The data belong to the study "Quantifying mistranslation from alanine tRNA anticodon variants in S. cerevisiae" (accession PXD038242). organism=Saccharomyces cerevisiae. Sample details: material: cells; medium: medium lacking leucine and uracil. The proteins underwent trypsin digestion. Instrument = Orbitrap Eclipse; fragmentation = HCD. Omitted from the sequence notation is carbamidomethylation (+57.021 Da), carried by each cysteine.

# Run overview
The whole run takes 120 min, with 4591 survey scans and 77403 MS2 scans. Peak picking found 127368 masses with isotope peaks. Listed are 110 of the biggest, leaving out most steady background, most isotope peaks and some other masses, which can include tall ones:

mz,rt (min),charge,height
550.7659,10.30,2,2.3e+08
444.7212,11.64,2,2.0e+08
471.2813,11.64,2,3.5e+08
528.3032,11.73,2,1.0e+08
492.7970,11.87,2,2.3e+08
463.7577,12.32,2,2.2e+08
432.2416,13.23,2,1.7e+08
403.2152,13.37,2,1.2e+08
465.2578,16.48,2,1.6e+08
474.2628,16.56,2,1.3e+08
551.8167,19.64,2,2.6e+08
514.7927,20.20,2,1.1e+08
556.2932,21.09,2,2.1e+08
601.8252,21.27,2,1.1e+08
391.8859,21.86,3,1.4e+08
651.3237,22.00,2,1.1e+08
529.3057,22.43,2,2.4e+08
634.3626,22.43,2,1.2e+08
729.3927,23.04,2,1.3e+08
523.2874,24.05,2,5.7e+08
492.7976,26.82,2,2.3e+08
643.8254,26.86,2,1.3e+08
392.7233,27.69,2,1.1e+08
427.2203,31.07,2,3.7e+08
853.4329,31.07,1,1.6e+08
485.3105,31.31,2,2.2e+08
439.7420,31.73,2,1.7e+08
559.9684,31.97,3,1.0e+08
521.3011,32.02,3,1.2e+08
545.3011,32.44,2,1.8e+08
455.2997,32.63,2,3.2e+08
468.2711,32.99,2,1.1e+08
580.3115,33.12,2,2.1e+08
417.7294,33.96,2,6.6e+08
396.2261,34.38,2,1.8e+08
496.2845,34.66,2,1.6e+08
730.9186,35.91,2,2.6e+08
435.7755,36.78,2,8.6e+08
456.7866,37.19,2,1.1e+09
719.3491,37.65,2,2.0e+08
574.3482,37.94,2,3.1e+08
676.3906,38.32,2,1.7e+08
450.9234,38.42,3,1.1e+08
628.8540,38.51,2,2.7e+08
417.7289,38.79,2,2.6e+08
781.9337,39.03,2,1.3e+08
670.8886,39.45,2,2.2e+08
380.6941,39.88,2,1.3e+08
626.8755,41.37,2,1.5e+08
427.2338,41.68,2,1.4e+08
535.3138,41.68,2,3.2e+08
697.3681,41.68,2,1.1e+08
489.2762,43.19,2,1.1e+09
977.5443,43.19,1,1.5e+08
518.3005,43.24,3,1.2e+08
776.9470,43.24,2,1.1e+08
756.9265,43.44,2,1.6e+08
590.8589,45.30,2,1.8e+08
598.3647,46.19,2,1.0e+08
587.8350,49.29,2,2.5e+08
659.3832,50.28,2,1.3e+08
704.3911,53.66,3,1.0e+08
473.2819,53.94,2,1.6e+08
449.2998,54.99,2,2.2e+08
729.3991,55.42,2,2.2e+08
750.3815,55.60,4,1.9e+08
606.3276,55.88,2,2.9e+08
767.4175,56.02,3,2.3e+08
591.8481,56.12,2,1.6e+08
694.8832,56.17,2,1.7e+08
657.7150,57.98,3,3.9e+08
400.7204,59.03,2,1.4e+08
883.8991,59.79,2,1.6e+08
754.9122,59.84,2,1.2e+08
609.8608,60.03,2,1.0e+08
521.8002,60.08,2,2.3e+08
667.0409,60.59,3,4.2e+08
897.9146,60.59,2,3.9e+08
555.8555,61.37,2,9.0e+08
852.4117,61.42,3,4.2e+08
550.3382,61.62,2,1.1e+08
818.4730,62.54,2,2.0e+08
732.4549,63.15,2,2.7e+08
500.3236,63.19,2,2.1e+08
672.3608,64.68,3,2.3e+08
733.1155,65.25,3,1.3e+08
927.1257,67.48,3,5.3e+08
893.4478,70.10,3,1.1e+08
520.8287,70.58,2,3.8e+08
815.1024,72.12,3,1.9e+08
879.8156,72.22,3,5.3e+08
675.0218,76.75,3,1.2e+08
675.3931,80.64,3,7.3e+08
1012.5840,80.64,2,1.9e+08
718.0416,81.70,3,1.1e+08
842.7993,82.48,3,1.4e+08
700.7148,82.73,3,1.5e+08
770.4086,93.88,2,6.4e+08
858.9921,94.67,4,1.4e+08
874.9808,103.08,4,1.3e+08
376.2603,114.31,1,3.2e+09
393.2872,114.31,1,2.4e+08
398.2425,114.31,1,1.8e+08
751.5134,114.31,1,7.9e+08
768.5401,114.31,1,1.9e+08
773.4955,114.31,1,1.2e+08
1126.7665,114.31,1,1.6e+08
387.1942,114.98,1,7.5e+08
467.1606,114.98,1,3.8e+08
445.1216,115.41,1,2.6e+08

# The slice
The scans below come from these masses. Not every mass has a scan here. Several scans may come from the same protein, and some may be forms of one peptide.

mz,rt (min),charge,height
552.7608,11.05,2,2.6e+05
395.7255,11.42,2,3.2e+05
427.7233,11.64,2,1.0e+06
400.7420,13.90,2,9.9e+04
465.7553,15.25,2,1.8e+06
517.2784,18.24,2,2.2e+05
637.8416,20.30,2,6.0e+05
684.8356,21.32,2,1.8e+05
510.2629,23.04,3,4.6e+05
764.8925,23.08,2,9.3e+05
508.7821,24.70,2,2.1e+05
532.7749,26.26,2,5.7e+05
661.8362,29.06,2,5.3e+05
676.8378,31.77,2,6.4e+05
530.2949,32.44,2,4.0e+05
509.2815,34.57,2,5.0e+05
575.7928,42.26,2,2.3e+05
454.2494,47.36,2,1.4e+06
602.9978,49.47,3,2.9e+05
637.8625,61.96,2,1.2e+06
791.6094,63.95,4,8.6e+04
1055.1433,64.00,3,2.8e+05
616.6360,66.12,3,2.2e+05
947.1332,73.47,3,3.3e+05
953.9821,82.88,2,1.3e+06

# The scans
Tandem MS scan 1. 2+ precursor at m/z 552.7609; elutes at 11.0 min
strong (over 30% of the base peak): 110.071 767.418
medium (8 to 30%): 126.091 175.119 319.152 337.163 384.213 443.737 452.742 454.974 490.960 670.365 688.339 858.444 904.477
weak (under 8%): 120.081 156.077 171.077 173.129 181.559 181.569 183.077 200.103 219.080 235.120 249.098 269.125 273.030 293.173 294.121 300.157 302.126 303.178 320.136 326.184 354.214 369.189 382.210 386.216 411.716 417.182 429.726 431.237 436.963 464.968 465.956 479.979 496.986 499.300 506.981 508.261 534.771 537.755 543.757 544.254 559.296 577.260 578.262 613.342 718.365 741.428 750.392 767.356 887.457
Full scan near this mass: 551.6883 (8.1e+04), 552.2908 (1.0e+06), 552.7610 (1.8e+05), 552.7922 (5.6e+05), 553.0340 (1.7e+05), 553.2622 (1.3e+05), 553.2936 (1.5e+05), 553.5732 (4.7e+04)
Interpreted peaks:
y_1 +R: 175.119
y_2 +Q: 303.178
y_3 +Q: 431.237
y_4 +Q: 559.296
y_5 +E: 688.339
y_6 +K[+42.0106]: 858.444
y_6^2: 429.726
b_3 +DMK[+42.0106]: 417.182
a_2: 219.080
precursor-18^2: 543.757
imm. K(ac)-17: 126.091
precursor-18^2 iso1: 544.254
Likeliest peptide: DMK[+42.0106]EQQQR (confidence 90%)
Protein: RNA polymerase-associated protein RTF1 (RTF1, P53064)
Likely co-fragmented peptide: AQHPGNIPNR, 2+, precursor 552.29. Ions: b_2 200.103, b_3 337.163, y_3 386.216, y_4 499.300, y_5 613.342, y_6 670.365, b_7 718.365, y_7 767.418, y_8 904.477

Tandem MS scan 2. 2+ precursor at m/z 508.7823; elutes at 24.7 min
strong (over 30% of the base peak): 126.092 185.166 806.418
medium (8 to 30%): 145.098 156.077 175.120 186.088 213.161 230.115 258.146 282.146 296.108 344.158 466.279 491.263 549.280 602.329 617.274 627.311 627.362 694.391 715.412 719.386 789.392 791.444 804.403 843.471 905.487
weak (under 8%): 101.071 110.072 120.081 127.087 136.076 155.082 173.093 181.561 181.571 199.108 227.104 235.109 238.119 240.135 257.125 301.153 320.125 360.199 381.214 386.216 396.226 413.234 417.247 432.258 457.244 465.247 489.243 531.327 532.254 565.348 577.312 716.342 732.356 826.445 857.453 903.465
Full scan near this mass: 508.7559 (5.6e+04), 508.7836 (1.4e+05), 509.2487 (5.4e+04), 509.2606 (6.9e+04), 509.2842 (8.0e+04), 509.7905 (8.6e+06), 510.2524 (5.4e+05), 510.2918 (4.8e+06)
Interpreted peaks:
y_1 +R: 175.120
y_4 +PPP: 466.279
y_5 +V: 565.348
y_6 +E: 694.391
y_7 +P: 791.444
y_7^2: 396.226
b_2 +GP: 155.082
a_2: 127.087
Likeliest peptide: GPAPEVPPPR (confidence 90%)
Protein: Protein BZZ1 (BZZ1, P38822)
Likely co-fragmented peptide: TAQILENAR, 2+, precursor 508.28. Ions: b_2 173.093, b_3 301.153, y_3 360.199, y_4 489.243, y_5 602.329, y_6 715.412, y_7 843.471

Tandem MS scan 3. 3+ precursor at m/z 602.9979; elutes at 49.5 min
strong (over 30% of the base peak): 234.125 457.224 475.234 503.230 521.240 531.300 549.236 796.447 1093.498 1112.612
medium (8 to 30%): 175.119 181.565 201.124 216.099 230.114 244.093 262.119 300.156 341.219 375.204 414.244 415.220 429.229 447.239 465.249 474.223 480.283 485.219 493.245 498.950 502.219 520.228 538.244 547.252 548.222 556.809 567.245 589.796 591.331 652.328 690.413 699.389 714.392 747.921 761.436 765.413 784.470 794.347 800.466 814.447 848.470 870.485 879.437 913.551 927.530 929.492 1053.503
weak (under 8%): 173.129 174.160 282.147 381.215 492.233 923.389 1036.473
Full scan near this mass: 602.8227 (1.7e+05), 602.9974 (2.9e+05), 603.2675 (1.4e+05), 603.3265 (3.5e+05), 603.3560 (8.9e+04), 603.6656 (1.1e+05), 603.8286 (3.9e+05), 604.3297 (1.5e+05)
Interpreted peaks:
y_1 +R: 175.119
y_6: 652.328
y_7 +L: 765.413
y_10 +PLH: 1112.612
y_10^2: 556.809
y_13^2 +SVV: 699.389
y_14^2 +P: 747.921
y_14^3: 498.950
y_15^2 +P: 796.447
y_15^3: 531.300
b_2 +SQ: 216.099
Likeliest peptide: SQPPSVVPLHLTTSTSR (confidence 90%)
Protein: Phosphatidylinositol 4-phosphate 5-kinase MSS4 (MSS4, P38994)

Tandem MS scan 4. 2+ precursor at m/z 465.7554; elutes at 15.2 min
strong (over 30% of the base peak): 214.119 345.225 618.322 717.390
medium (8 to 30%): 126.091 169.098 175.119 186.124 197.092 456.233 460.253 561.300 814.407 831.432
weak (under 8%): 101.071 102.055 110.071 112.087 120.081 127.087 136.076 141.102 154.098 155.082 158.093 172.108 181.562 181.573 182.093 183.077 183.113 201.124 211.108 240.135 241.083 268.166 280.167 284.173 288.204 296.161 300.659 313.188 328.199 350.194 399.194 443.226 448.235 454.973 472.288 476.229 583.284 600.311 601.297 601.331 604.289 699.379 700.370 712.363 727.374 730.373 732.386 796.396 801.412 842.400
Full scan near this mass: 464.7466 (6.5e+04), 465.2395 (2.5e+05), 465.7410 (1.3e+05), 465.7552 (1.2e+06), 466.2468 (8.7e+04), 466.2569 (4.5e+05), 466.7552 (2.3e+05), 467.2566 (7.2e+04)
Interpreted peaks:
y_1 +R: 175.119
y_2 +K[+42.0106]: 345.225
y_3 +D: 460.253
y_4 +T: 561.300
y_5 +G: 618.322
y_6 +V: 717.390
y_7 +N: 831.432
b_2 +VN: 214.119
b_3 +V: 313.188
y_1-17: 158.093
y_2-17: 328.199
y_3-17: 443.226
y_5-18: 600.311
y_5-17: 601.297
y_5-18^2: 300.659
y_6-18: 699.379
y_6-17: 700.370
y_6-18^2: 350.194
y_7-17: 814.407
b_2-17: 197.092
b_3-17: 296.161
a_2: 186.124
imm. R-17: 112.087
imm. K(ac)-17: 126.091
Likeliest peptide: VNVGTDK[+42.0106]R (confidence 99%)
Protein: RNA polymerase-associated protein RTF1 (RTF1, P53064)

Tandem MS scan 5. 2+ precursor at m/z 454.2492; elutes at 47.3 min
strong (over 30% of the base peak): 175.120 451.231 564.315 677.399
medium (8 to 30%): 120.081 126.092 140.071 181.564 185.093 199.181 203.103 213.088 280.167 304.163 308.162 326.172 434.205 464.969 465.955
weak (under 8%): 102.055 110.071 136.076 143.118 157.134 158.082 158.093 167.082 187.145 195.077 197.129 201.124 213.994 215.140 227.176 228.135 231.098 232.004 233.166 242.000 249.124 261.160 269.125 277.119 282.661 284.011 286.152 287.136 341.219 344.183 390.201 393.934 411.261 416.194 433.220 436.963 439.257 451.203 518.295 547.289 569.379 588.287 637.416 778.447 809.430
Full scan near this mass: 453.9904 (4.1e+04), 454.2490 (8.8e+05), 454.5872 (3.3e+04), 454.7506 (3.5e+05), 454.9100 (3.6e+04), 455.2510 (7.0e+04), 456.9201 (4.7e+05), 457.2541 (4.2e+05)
Interpreted peaks:
y_1 +R: 175.120
y_2 +E: 304.163
y_3 +F: 451.231
y_4 +L: 564.315
y_4^2: 282.661
y_5 +L: 677.399
y_6 +T: 778.447
b_2 +ET: 231.098
b_3 +L: 344.183
y_1-17: 158.093
y_2-18: 286.152
y_2-17: 287.136
y_3-18: 433.220
y_3-17: 434.205
y_4-17: 547.289
b_2-18: 213.088
b_3-18: 326.172
b_4-18: 439.257
a_1: 102.055
a_2: 203.103
internal TL-28: 187.145
internal TL-18: 197.129
internal LL-28: 199.181
internal TL: 215.140
internal LL: 227.176
internal LF-28: 233.166
internal FE-28: 249.124
internal LF: 261.160
internal FE: 277.119
internal LFE: 390.201
imm. F: 120.081
Likeliest peptide: ETLLFER (confidence 99%)
Protein: RNA polymerase-associated protein RTF1 (RTF1, P53064)

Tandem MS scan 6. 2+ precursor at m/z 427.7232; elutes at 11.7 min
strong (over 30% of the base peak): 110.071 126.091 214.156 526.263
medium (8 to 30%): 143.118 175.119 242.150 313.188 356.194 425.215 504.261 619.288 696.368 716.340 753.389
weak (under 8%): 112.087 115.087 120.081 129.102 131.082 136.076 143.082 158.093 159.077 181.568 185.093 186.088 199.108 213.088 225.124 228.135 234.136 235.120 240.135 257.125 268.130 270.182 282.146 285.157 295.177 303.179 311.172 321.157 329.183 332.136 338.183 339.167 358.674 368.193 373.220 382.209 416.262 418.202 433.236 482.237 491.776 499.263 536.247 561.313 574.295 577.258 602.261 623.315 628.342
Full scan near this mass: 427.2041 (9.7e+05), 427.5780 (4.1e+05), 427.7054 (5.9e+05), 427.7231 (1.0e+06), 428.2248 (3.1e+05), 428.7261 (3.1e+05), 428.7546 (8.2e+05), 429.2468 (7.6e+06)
Interpreted peaks:
y_1 +R: 175.119
y_2 +Y: 338.183
y_3 +S: 425.215
y_4 +T: 526.263
y_5 +K[+42.0106]: 696.368
y_6 +G: 753.389
b_2 +TG: 159.077
b_3 +K[+42.0106]: 329.183
y_1-17: 158.093
y_2-17: 321.157
y_6-18^2: 368.193
b_3-18: 311.172
a_2: 131.082
imm. R-17: 112.087
imm. K(ac)-17: 126.091
imm. Y: 136.076
imm. K(ac): 143.118
Likeliest peptide: TGK[+42.0106]TSYR (confidence 99%)
Protein: RNA polymerase-associated protein RTF1 (RTF1, P53064)
Likely co-fragmented peptide: HPDMPTR, 2+, precursor 427.20. Ions: b_2 235.120, y_3 373.220, y_4 504.261, y_5 619.288, y_6 716.340

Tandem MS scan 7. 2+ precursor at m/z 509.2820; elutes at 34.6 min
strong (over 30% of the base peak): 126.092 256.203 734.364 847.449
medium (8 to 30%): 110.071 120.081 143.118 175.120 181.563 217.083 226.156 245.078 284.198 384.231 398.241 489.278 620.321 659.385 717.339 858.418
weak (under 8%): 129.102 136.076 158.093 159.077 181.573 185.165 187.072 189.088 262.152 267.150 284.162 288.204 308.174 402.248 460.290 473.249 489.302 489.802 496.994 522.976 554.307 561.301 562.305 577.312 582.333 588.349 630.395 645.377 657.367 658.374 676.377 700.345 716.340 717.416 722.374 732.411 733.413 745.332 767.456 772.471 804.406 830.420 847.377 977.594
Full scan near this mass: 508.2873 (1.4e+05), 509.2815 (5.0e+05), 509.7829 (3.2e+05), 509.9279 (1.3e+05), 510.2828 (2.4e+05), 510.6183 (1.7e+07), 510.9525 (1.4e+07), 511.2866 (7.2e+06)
Interpreted peaks:
y_1 +R: 175.120
y_2 +I: 288.204
y_3 +N: 402.248
y_4 +S: 489.278
y_5 +M: 620.321
y_6 +N: 734.364
y_7 +L: 847.449
b_2 +K[+42.0106]L: 284.198
b_3 +N: 398.241
y_1-17: 158.093
y_6-17: 717.339
y_7-17: 830.420
a_1: 143.118
a_2: 256.203
imm. K(ac)-17: 126.092
Likeliest peptide: K[+42.0106]LNMSNIR (confidence 99%)
Protein: RNA polymerase-associated protein RTF1 (RTF1, P53064)

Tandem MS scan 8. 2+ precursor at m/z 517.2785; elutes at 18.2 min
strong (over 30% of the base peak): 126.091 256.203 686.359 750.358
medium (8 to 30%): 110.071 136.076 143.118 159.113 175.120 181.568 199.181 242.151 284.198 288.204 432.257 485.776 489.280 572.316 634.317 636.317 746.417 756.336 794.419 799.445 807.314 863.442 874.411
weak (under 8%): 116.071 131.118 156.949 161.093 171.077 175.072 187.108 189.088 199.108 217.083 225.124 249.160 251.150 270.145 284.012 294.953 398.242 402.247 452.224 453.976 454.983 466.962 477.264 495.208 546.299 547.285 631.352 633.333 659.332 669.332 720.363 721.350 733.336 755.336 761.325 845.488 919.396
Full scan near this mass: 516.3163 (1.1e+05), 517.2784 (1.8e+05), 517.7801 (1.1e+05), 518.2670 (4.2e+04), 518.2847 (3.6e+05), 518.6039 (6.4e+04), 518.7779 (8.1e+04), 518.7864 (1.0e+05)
Against scan 7, the neutral mass is about 15.99 Da heavier. Shared peaks include scan 7's b_2, b_3, y_1, y_2, y_3 and y_4. Moved by the same mass: scan 7's y_5 to 636.317, y_6 to 750.358, y_7 to 863.442.
Interpreted peaks:
y_1 +R: 175.120
y_2 +I: 288.204
y_3 +N: 402.247
y_4 +S: 489.280
y_5 +M[+15.9949]: 636.317
y_6 +N: 750.358
y_7 +L: 863.442
b_2 +K[+42.0106]L: 284.198
b_3 +N: 398.242
y_5-64: 572.316
y_6-64: 686.359
y_6-17: 733.336
y_7-64: 799.445
a_1: 143.118
a_2: 256.203
imm. K(ac)-17: 126.091
Likeliest peptide: K[+42.0106]LNM[+15.9949]SNIR (confidence 99%)
Protein: RNA polymerase-associated protein RTF1 (RTF1, P53064)

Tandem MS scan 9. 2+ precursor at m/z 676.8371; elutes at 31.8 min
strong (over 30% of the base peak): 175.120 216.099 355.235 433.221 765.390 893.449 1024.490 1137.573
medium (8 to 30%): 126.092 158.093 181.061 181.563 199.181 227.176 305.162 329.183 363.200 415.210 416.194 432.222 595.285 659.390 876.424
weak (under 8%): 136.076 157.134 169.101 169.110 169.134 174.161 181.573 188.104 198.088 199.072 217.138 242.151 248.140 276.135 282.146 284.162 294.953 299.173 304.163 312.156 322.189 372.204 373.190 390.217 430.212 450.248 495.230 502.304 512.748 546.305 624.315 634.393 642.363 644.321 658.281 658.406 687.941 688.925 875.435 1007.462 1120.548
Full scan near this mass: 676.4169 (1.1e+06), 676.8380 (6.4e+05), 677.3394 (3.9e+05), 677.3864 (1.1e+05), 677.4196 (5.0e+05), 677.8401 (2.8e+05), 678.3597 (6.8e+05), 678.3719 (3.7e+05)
Interpreted peaks:
y_1 +R: 175.120
y_2 +E: 304.163
y_3 +Q: 432.222
y_4 +Y: 595.285
y_5 +K[+42.0106]: 765.390
y_6 +Q: 893.449
y_7 +M: 1024.490
y_7^2: 512.748
y_8 +I: 1137.573
b_2 +SQ: 216.099
b_3 +I: 329.183
y_1-17: 158.093
y_6-18: 875.435
y_6-17: 876.424
y_7-17: 1007.462
y_8-17: 1120.548
y_9-18^2: 624.315
b_2-18: 198.088
b_2-17: 199.072
b_3-17: 312.156
a_2: 188.104
internal QI: 242.151
internal QK[+42.0106]: 299.173
internal QIM: 373.190
internal MQK[+42.0106]: 430.212
imm. K(ac)-17: 126.092
imm. Y: 136.076
Likeliest peptide: SQIMQK[+42.0106]YQER (confidence 99%)
Protein: RNA polymerase-associated protein RTF1 (RTF1, P53064)

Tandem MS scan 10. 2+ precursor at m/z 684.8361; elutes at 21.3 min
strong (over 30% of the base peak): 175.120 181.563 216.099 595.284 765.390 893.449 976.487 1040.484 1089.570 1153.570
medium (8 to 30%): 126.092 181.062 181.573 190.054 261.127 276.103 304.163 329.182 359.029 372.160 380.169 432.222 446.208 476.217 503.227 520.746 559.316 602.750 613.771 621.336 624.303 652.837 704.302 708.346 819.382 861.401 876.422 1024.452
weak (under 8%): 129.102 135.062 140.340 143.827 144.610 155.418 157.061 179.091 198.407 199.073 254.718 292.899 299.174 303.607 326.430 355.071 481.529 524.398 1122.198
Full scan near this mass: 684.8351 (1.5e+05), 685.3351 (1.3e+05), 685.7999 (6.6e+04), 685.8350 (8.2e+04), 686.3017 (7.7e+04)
Compared with scan 9, the neutral mass is about 16.00 Da heavier. Recurring here: that scan's b_2, b_3, y_1, y_2, y_3, y_4, y_5 and y_6. Moved by the same mass, divided by the ion's charge: scan 9's y_7 to 1040.484, y_7^2 to 520.746, y_8 to 1153.570.
Interpreted peaks:
y_1 +R: 175.120
y_2 +E: 304.163
y_3 +Q: 432.222
y_4 +Y: 595.284
y_5 +K[+42.0106]: 765.390
y_6 +Q: 893.449
y_7 +M[+15.9949]: 1040.484
y_7^2: 520.746
y_8 +I: 1153.570
b_2 +SQ: 216.099
b_3 +I: 329.182
b_4 +M[+15.9949]: 476.217
y_6-17: 876.422
y_7-64: 976.487
y_8-64: 1089.570
b_2-17: 199.073
precursor-64^2: 652.837
internal IM[+15.9949]: 261.127
internal M[+15.9949]Q: 276.103
internal QK[+42.0106]: 299.174
internal M[+15.9949]QK[+42.0106]: 446.208
imm. K(ac)-17: 126.092
Likeliest peptide: SQIM[+15.9949]QK[+42.0106]YQER (confidence 99%)
Protein: RNA polymerase-associated protein RTF1 (RTF1, P53064)

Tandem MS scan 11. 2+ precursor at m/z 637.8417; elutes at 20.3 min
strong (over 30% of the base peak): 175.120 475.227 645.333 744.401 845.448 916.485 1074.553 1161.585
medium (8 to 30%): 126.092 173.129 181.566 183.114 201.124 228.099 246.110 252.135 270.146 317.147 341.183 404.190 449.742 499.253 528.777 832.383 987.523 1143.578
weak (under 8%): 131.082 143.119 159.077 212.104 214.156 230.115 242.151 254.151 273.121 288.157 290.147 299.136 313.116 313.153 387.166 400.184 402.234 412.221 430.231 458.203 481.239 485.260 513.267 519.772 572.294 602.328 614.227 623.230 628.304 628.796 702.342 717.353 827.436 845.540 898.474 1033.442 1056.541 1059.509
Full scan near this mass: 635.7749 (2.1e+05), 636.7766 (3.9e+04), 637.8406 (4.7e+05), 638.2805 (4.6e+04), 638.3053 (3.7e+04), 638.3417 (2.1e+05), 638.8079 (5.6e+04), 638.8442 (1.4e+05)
Interpreted peaks:
y_1 +R: 175.120
y_2 +D: 290.147
y_3 +N: 404.190
y_4 +A: 475.227
y_5 +K[+42.0106]: 645.333
y_6 +V: 744.401
y_7 +T: 845.448
y_8 +A: 916.485
y_9 +A: 987.523
y_10 +S: 1074.553
y_11 +S: 1161.585
b_2 +IS: 201.124
b_3 +S: 288.157
b_5 +AA: 430.231
y_2-17: 273.121
y_3-17: 387.166
y_4-17: 458.203
y_5-17: 628.304
y_7-18: 827.436
y_8-18: 898.474
y_8-18^2: 449.742
y_9-18^2: 485.260
y_10-18: 1056.541
y_10-18^2: 528.777
y_11-18: 1143.578
y_11-18^2: 572.294
b_2-18: 183.114
b_3-18: 270.146
b_4-18: 341.183
b_5-18: 412.221
b_6-18: 513.267
a_2: 173.129
a_5: 402.234
internal SA-28: 131.082
internal SA: 159.077
internal SAA-18: 212.104
internal K[+42.0106]A-28: 214.156
internal SSA-18: 228.099
internal SAA: 230.115
internal K[+42.0106]A: 242.151
internal SSA: 246.110
internal SSAA: 317.147
imm. K(ac)-17: 126.092
imm. K(ac): 143.119
Likeliest peptide: ISSAATVK[+42.0106]ANDR (confidence 99%)
Protein: Protein BZZ1 (BZZ1, P38822)

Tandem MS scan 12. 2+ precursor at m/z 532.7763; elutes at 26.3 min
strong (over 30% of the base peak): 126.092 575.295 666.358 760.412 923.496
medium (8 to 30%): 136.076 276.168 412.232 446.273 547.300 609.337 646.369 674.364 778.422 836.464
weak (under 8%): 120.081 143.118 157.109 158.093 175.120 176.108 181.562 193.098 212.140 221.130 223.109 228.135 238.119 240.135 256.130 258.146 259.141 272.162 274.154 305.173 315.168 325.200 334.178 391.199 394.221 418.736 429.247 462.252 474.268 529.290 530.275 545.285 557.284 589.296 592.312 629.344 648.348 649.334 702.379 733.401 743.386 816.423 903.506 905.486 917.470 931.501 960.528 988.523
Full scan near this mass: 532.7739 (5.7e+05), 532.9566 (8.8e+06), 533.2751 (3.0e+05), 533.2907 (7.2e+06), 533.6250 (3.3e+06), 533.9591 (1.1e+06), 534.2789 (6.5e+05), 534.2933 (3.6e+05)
Interpreted peaks:
y_1 +R: 175.120
y_3 +K[+42.0106]E: 474.268
y_4 +D: 589.296
y_5 +L: 702.379
y_6 +N: 816.423
y_7 +T: 917.470
y_1-18: 157.109
y_1-17: 158.093
a_2: 221.130
imm. F: 120.081
imm. K(ac)-17: 126.092
imm. K(ac): 143.118
Likeliest peptide: FTNLDK[+42.0106]ER (confidence 90%)
Protein: Phosphatidylinositol 4-phosphate 5-kinase MSS4 (MSS4, P38994)

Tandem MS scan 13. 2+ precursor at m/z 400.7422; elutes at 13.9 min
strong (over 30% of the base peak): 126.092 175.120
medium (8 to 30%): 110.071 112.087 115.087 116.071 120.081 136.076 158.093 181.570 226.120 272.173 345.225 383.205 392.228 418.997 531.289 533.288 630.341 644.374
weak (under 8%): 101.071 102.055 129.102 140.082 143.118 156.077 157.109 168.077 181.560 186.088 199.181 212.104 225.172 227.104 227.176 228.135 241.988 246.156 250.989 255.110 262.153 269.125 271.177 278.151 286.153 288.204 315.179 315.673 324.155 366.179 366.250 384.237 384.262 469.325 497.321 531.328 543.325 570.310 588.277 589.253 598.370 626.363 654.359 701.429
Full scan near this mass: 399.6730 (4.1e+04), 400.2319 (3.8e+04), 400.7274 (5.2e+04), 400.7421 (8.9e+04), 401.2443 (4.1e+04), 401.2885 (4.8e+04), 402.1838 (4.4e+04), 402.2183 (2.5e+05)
Interpreted peaks:
y_1 +R: 175.120
y_5: 531.289
y_6 +L: 644.374
b_4: 384.237
b_5 +L: 497.321
b_6 +E: 626.363
y_1-18: 157.109
y_1-17: 158.093
y_2-18: 286.153
a_5: 469.325
a_6: 598.370
precursor-17^2: 392.228
internal LGG: 228.135
imm. E: 102.055
imm. R-17: 112.087
Likeliest peptide: RLGGLER (confidence 98%)
Protein: RNA polymerase-associated protein RTF1 (RTF1, P53064)

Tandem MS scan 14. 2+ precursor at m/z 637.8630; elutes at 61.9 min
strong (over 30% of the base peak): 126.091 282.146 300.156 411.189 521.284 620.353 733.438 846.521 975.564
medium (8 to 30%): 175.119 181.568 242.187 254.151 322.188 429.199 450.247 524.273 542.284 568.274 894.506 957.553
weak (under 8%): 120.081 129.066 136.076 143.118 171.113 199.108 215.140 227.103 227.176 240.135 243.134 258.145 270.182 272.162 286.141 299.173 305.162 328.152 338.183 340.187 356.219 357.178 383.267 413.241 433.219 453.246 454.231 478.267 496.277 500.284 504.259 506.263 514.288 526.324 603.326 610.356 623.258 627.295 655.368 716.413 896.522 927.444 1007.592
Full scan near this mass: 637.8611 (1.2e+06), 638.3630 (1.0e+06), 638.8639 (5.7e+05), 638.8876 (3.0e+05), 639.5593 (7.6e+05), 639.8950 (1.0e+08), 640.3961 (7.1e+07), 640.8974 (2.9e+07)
Interpreted peaks:
y_1 +R: 175.119
y_2 +F: 322.188
y_3 +Q: 450.247
y_4 +A: 521.284
y_5 +V: 620.353
y_6 +L: 733.438
y_7 +L: 846.521
y_8 +E: 975.564
b_2 +EK[+42.0106]: 300.156
b_3 +E: 429.199
b_4 +L: 542.284
b_5 +L: 655.368
b_7^2 +VA: 413.241
y_2-17: 305.162
y_3-17: 433.219
y_4-17: 504.259
y_5-17: 603.326
y_6-17: 716.413
y_8-18: 957.553
b_2-18: 282.146
b_3-18: 411.189
b_4-18: 524.273
a_2: 272.162
a_4: 514.288
internal VA: 171.113
internal EL-28: 215.140
internal LL: 227.176
internal EL: 243.134
internal VAQ: 299.173
internal ELL: 356.219
internal K[+42.0106]ELL: 526.324
imm. F: 120.081
imm. K(ac)-17: 126.091
imm. K(ac): 143.118
Likeliest peptide: EK[+42.0106]ELLVAQFR (confidence 99%)
Protein: RNA polymerase-associated protein RTF1 (RTF1, P53064)

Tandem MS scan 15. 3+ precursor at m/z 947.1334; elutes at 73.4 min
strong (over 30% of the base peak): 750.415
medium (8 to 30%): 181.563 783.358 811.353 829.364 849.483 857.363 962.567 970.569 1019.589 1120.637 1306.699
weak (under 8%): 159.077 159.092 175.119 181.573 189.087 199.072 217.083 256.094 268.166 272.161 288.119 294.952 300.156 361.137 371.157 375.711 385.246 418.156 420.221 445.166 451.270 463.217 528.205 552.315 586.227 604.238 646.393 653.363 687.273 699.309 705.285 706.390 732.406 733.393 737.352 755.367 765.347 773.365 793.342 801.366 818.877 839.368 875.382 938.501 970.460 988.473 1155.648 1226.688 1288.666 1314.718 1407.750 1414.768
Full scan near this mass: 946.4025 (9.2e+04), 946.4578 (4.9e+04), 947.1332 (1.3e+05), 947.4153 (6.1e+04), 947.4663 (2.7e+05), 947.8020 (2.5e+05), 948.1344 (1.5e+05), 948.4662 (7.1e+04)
Interpreted peaks:
y_1 +R: 175.119
y_3 +YI: 451.270
y_4 +T: 552.315
y_5 +T: 653.363
y_6 +P: 750.415
y_6^2: 375.711
y_7 +V: 849.483
y_8 +L: 962.567
y_9 +G: 1019.589
y_10 +T: 1120.637
y_12 +GE: 1306.699
y_13 +T: 1407.750
b_2 +DT: 217.083
b_4 +GS: 361.137
b_5 +G: 418.156
b_6 +W: 604.238
b_7 +T: 705.285
b_8 +K[+42.0106]: 875.382
b_9 +I: 988.473
y_6-18: 732.406
y_6-17: 733.393
b_2-18: 199.072
b_3-18: 256.094
b_6-18: 586.227
b_7-18: 687.273
b_9-18: 970.460
a_2: 189.087
internal TG: 159.077
internal TK[+42.0106]: 272.161
internal TGE: 288.119
internal PTT: 300.156
internal TK[+42.0106]I: 385.246
internal NNDT: 445.166
internal PTTY: 463.217
imm. W: 159.092
Likeliest peptide: DTGSGWTK[+42.0106]INNDTTGETGLVPTTYIR (confidence 99%)
Protein: Protein BZZ1 (BZZ1, P38822)

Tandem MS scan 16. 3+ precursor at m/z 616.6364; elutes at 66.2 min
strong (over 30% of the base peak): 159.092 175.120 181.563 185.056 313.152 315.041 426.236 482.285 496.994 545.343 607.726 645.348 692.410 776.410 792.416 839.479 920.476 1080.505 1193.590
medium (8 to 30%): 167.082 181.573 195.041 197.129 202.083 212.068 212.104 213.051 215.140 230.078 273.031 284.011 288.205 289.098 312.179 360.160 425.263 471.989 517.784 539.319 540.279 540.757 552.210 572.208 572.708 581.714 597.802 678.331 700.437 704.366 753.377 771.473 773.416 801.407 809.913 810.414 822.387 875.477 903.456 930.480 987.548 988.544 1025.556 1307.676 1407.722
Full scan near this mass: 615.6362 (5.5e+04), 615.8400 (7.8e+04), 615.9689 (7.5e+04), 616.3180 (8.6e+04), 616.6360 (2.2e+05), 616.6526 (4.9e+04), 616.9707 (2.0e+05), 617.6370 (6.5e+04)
Interpreted peaks:
y_1 +R: 175.120
y_2 +H: 312.179
y_3 +L: 425.263
y_4 +G: 482.285
y_5 +Y: 645.348
y_6 +F: 792.416
y_7 +Q: 920.476
y_8 +C: 1080.505
y_8^2: 540.757
y_9 +I: 1193.590
y_11 +TL: 1407.722
y_11^2: 704.366
y_13^2 +PN: 809.913
y_13^3: 540.279
b_2 +DN: 230.078
y_7-17: 903.456
y_13-17^2: 801.407
b_2-18: 212.068
b_2-17: 213.051
a_2: 202.083
internal PNT: 313.152
internal PNTL: 426.236
internal PNTLI: 539.319
y_13^2 iso1: 810.414
Likeliest peptide: DNPNTLICQFYGLHR (confidence 99%)
Protein: Phosphatidylinositol 4-phosphate 5-kinase MSS4 (MSS4, P38994)

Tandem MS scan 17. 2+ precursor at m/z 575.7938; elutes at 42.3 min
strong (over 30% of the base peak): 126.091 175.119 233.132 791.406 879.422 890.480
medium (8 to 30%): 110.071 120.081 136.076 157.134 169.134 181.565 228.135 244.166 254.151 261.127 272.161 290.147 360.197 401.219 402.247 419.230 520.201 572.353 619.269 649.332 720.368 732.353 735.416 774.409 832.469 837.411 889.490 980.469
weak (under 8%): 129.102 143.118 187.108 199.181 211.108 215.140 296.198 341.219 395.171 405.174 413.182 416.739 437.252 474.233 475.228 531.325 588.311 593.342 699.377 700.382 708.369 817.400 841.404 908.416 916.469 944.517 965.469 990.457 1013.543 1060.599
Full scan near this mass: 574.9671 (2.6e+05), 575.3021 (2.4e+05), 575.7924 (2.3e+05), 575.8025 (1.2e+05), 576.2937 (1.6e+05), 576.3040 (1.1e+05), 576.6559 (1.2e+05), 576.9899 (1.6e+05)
Interpreted peaks:
y_1 +R: 175.119
y_2 +D: 290.147
y_3 +D: 405.174
y_4 +D: 520.201
y_5 +V: 619.269
y_6 +L: 732.353
y_7 +F: 879.422
y_8 +T: 980.469
b_2 +K[+42.0106]T: 272.161
b_3 +F: 419.230
b_2-18: 254.151
b_3-18: 401.219
a_1: 143.118
a_2: 244.166
imm. F: 120.081
imm. K(ac)-17: 126.091
Likeliest peptide: K[+42.0106]TFLVDDDR (confidence 99%)
Protein: Phosphatidylinositol 4-phosphate 5-kinase MSS4 (MSS4, P38994)

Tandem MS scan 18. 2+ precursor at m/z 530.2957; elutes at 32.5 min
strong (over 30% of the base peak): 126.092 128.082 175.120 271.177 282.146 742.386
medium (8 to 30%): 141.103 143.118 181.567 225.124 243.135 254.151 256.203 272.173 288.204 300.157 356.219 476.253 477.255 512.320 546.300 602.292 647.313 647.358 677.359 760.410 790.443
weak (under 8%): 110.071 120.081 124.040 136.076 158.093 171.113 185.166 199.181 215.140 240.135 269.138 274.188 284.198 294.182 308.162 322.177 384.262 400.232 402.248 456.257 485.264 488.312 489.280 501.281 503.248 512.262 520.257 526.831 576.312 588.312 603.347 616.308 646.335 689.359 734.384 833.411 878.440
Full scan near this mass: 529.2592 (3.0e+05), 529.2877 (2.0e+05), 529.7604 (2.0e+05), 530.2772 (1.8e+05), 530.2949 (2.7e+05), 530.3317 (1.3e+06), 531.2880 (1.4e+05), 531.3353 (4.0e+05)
Interpreted peaks:
y_1 +R: 175.120
y_4 +SK[+42.0106]N: 546.300
b_2 +LG: 171.113
b_3 +E: 300.157
y_1-17: 158.093
b_3-18: 282.146
a_2: 143.118
imm. K(ac)-17: 126.092
Likeliest peptide: LGELTSK[+42.0106]NR (confidence 55%) / something unlisted (confidence 45%)
Protein: RNA polymerase-associated protein RTF1 (RTF1, P53064), if the peptide is right

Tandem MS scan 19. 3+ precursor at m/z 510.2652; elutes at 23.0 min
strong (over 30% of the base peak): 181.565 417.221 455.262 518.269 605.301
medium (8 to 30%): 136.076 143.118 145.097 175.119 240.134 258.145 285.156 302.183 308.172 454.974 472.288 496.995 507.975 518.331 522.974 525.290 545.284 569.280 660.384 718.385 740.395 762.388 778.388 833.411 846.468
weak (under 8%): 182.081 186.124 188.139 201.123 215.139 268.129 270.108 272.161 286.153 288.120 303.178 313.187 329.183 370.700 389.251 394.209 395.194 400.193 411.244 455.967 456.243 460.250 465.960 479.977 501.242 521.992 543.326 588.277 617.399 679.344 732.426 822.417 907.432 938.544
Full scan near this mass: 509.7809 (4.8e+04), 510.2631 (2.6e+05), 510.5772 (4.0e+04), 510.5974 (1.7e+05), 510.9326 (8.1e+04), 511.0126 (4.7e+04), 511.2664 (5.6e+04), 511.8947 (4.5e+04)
Interpreted peaks:
y_1 +R: 175.119
y_3 +HV: 411.244
y_4 +N: 525.290
b_2 +K[+42.0106]H: 308.172
a_1: 143.118
imm. Y: 136.076
Likeliest peptide: K[+42.0106]HIQEYYNHVR (confidence 90%)
Protein: Phosphatidylinositol 4-phosphate 5-kinase MSS4 (MSS4, P38994)

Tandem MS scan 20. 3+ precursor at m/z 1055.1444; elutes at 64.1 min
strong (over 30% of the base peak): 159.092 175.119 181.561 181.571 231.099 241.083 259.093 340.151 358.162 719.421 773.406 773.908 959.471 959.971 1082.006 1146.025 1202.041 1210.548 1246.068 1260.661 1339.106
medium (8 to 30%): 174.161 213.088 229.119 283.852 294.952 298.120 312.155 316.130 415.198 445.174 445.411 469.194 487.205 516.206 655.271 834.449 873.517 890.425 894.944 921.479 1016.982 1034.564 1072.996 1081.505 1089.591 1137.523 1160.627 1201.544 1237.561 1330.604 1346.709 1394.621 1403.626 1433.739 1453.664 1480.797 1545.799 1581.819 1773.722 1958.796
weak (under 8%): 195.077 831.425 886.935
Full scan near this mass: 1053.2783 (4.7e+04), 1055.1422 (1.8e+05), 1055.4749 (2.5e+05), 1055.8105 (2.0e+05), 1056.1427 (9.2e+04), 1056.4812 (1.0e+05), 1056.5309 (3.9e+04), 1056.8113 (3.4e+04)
Interpreted peaks:
y_1 +R: 175.119
y_5: 719.421
y_6 +D: 834.449
y_7 +S: 921.479
y_8 +I: 1034.564
y_10 +PE: 1260.661
y_12 +RE: 1545.799
y_12^2: 773.406
y_14^2 +QD: 894.944
y_15^2 +E: 959.471
y_16^2 +D: 1016.982
y_17^2 +E: 1081.505
y_18^2 +E: 1146.025
y_19^2 +E: 1210.548
y_20^2 +A: 1246.068
y_21^2 +W: 1339.106
y_22^2 +E: 1403.626
b_2 +EE: 259.093
b_3 +V: 358.162
b_4 +E: 487.205
y_17-17^2: 1072.996
y_18-17^2: 1137.523
y_19-18^2: 1201.544
y_19-17^2: 1202.041
y_20-17^2: 1237.561
y_21-17^2: 1330.604
y_22-18^2: 1394.621
b_2-18: 241.083
b_3-18: 340.151
b_4-18: 469.194
b_5-18: 655.271
a_2: 231.099
internal EV: 229.119
internal EW-18: 298.120
internal EW: 316.130
internal VEW: 415.198
internal EWAE: 516.206
imm. W: 159.092
y_12^2 iso1: 773.908
y_15^2 iso1: 959.971
y_17^2 iso1: 1082.006
Likeliest peptide: EEVEWAEEEDEQDREPEISDFNK[+42.0106]LR (confidence 99%)
Protein: RNA polymerase-associated protein RTF1 (RTF1, P53064)

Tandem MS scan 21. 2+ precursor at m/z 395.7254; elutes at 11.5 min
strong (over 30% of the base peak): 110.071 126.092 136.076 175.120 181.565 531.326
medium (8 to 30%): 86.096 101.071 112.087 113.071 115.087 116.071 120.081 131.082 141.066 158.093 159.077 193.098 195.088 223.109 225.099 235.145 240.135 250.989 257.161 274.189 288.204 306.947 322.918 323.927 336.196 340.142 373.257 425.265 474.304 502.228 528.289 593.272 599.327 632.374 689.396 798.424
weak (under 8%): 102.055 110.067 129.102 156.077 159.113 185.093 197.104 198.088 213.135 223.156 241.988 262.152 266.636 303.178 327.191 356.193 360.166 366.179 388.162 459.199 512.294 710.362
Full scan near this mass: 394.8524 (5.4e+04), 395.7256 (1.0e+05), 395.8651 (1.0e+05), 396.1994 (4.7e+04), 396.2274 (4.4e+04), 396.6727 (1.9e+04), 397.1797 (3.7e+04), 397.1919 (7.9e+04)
Interpreted peaks:
y_1 +R: 175.120
y_2 +V: 274.189
y_3 +V: 373.257
y_4 +T: 474.304
y_5 +G: 531.326
y_6 +T: 632.374
y_7 +G: 689.396
b_2 +TG: 159.077
y_1-17: 158.093
y_2-17: 257.161
y_7-18^2: 336.196
b_2-18: 141.066
a_2: 131.082
imm. R-17: 112.087
Likeliest peptide: TGTGTVVR (confidence 99%)
Protein: Phosphatidylinositol 4-phosphate 5-kinase MSS4 (MSS4, P38994)
Likely co-fragmented peptide: HSYAQSSHIR, 3+, precursor 395.86. Ions: b_2 225.099, y_2 288.204, b_3 388.162, y_3 425.265, b_4 459.199, y_4 512.294, y_5 599.327, y_7 798.424

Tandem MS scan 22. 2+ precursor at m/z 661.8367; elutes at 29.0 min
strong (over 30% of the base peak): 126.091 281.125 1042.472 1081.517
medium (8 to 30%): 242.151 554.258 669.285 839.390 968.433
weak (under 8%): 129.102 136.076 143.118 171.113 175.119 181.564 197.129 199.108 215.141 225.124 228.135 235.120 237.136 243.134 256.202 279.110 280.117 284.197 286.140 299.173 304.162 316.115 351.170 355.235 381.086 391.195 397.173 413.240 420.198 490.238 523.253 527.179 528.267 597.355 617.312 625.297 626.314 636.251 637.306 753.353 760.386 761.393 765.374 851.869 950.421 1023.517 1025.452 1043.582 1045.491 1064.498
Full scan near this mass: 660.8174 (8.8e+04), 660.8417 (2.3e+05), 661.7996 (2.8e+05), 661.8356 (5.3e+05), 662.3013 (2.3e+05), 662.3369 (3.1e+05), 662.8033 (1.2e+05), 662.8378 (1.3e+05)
Interpreted peaks:
y_1 +R: 175.119
y_2 +E: 304.162
y_3 +S: 391.195
y_4 +Y: 554.258
y_5 +D: 669.285
y_6 +K[+42.0106]: 839.390
y_6^2: 420.198
y_7 +E: 968.433
y_8 +L: 1081.517
y_9^2 +K[+42.0106]: 626.314
b_2 +AK[+42.0106]: 242.151
b_3 +L: 355.235
y_7-18: 950.421
y_8-17: 1064.498
y_9-18^2: 617.312
b_2-17: 225.124
internal K[+42.0106]LE: 413.240
internal LEK[+42.0106]D: 528.267
imm. K(ac)-17: 126.091
imm. Y: 136.076
imm. K(ac): 143.118
Likeliest peptide: AK[+42.0106]LEK[+42.0106]DYSER (confidence 90%)
Protein: Protein BZZ1 (BZZ1, P38822)

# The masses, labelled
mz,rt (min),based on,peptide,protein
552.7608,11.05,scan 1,DMK[+42.0106]EQQQR,RTF1
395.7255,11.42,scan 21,TGTGTVVR,MSS4
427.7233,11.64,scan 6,TGK[+42.0106]TSYR,RTF1
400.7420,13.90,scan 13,RLGGLER,RTF1
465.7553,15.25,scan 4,VNVGTDK[+42.0106]R,RTF1
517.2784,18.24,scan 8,K[+42.0106]LNM[+15.9949]SNIR,RTF1
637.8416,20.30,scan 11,ISSAATVK[+42.0106]ANDR,BZZ1
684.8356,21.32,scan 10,SQIM[+15.9949]QK[+42.0106]YQER,RTF1
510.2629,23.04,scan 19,K[+42.0106]HIQEYYNHVR,MSS4
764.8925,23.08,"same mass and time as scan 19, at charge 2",K[+42.0106]HIQEYYNHVR,MSS4
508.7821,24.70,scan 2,GPAPEVPPPR,BZZ1
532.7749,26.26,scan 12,FTNLDK[+42.0106]ER,MSS4
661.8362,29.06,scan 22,AK[+42.0106]LEK[+42.0106]DYSER,BZZ1
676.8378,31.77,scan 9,SQIMQK[+42.0106]YQER,RTF1
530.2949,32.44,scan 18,LGELTSK[+42.0106]NR (uncertain),"RTF1, if the peptide is right"
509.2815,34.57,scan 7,K[+42.0106]LNMSNIR,RTF1
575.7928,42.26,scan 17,K[+42.0106]TFLVDDDR,MSS4
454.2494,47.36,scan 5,ETLLFER,RTF1
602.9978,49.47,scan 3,SQPPSVVPLHLTTSTSR,MSS4
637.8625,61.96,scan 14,EK[+42.0106]ELLVAQFR,RTF1
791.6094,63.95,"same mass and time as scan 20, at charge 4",EEVEWAEEEDEQDREPEISDFNK[+42.0106]LR,RTF1
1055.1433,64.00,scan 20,EEVEWAEEEDEQDREPEISDFNK[+42.0106]LR,RTF1
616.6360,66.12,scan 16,DNPNTLICQFYGLHR,MSS4
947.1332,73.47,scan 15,DTGSGWTK[+42.0106]INNDTTGETGLVPTTYIR,BZZ1
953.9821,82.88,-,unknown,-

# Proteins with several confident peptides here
- Scans 1, 4, 5, 6, 7, 8, 9, 10, 13, 14 and 20: 9 peptides of RNA polymerase-associated protein RTF1 (RTF1, P53064). These scans cover residues 104-120, 129-136, 224-248, 274-288, 460-467 and 529-545 of its 558 residues. Scan 18 may belong here too.
- Scans 2, 11, 15 and 22: 4 peptides of Protein BZZ1 (BZZ1, P38822). These scans cover residues 40-49 and 526-573 of its 633 residues.
- Scans 3, 12, 16, 17, 19 and 21: 6 peptides of Phosphatidylinositol 4-phosphate 5-kinase MSS4 (MSS4, P38994). These scans cover residues 6-22, 364-372, 508-533, 578-585 and 674-681 of its 779 residues.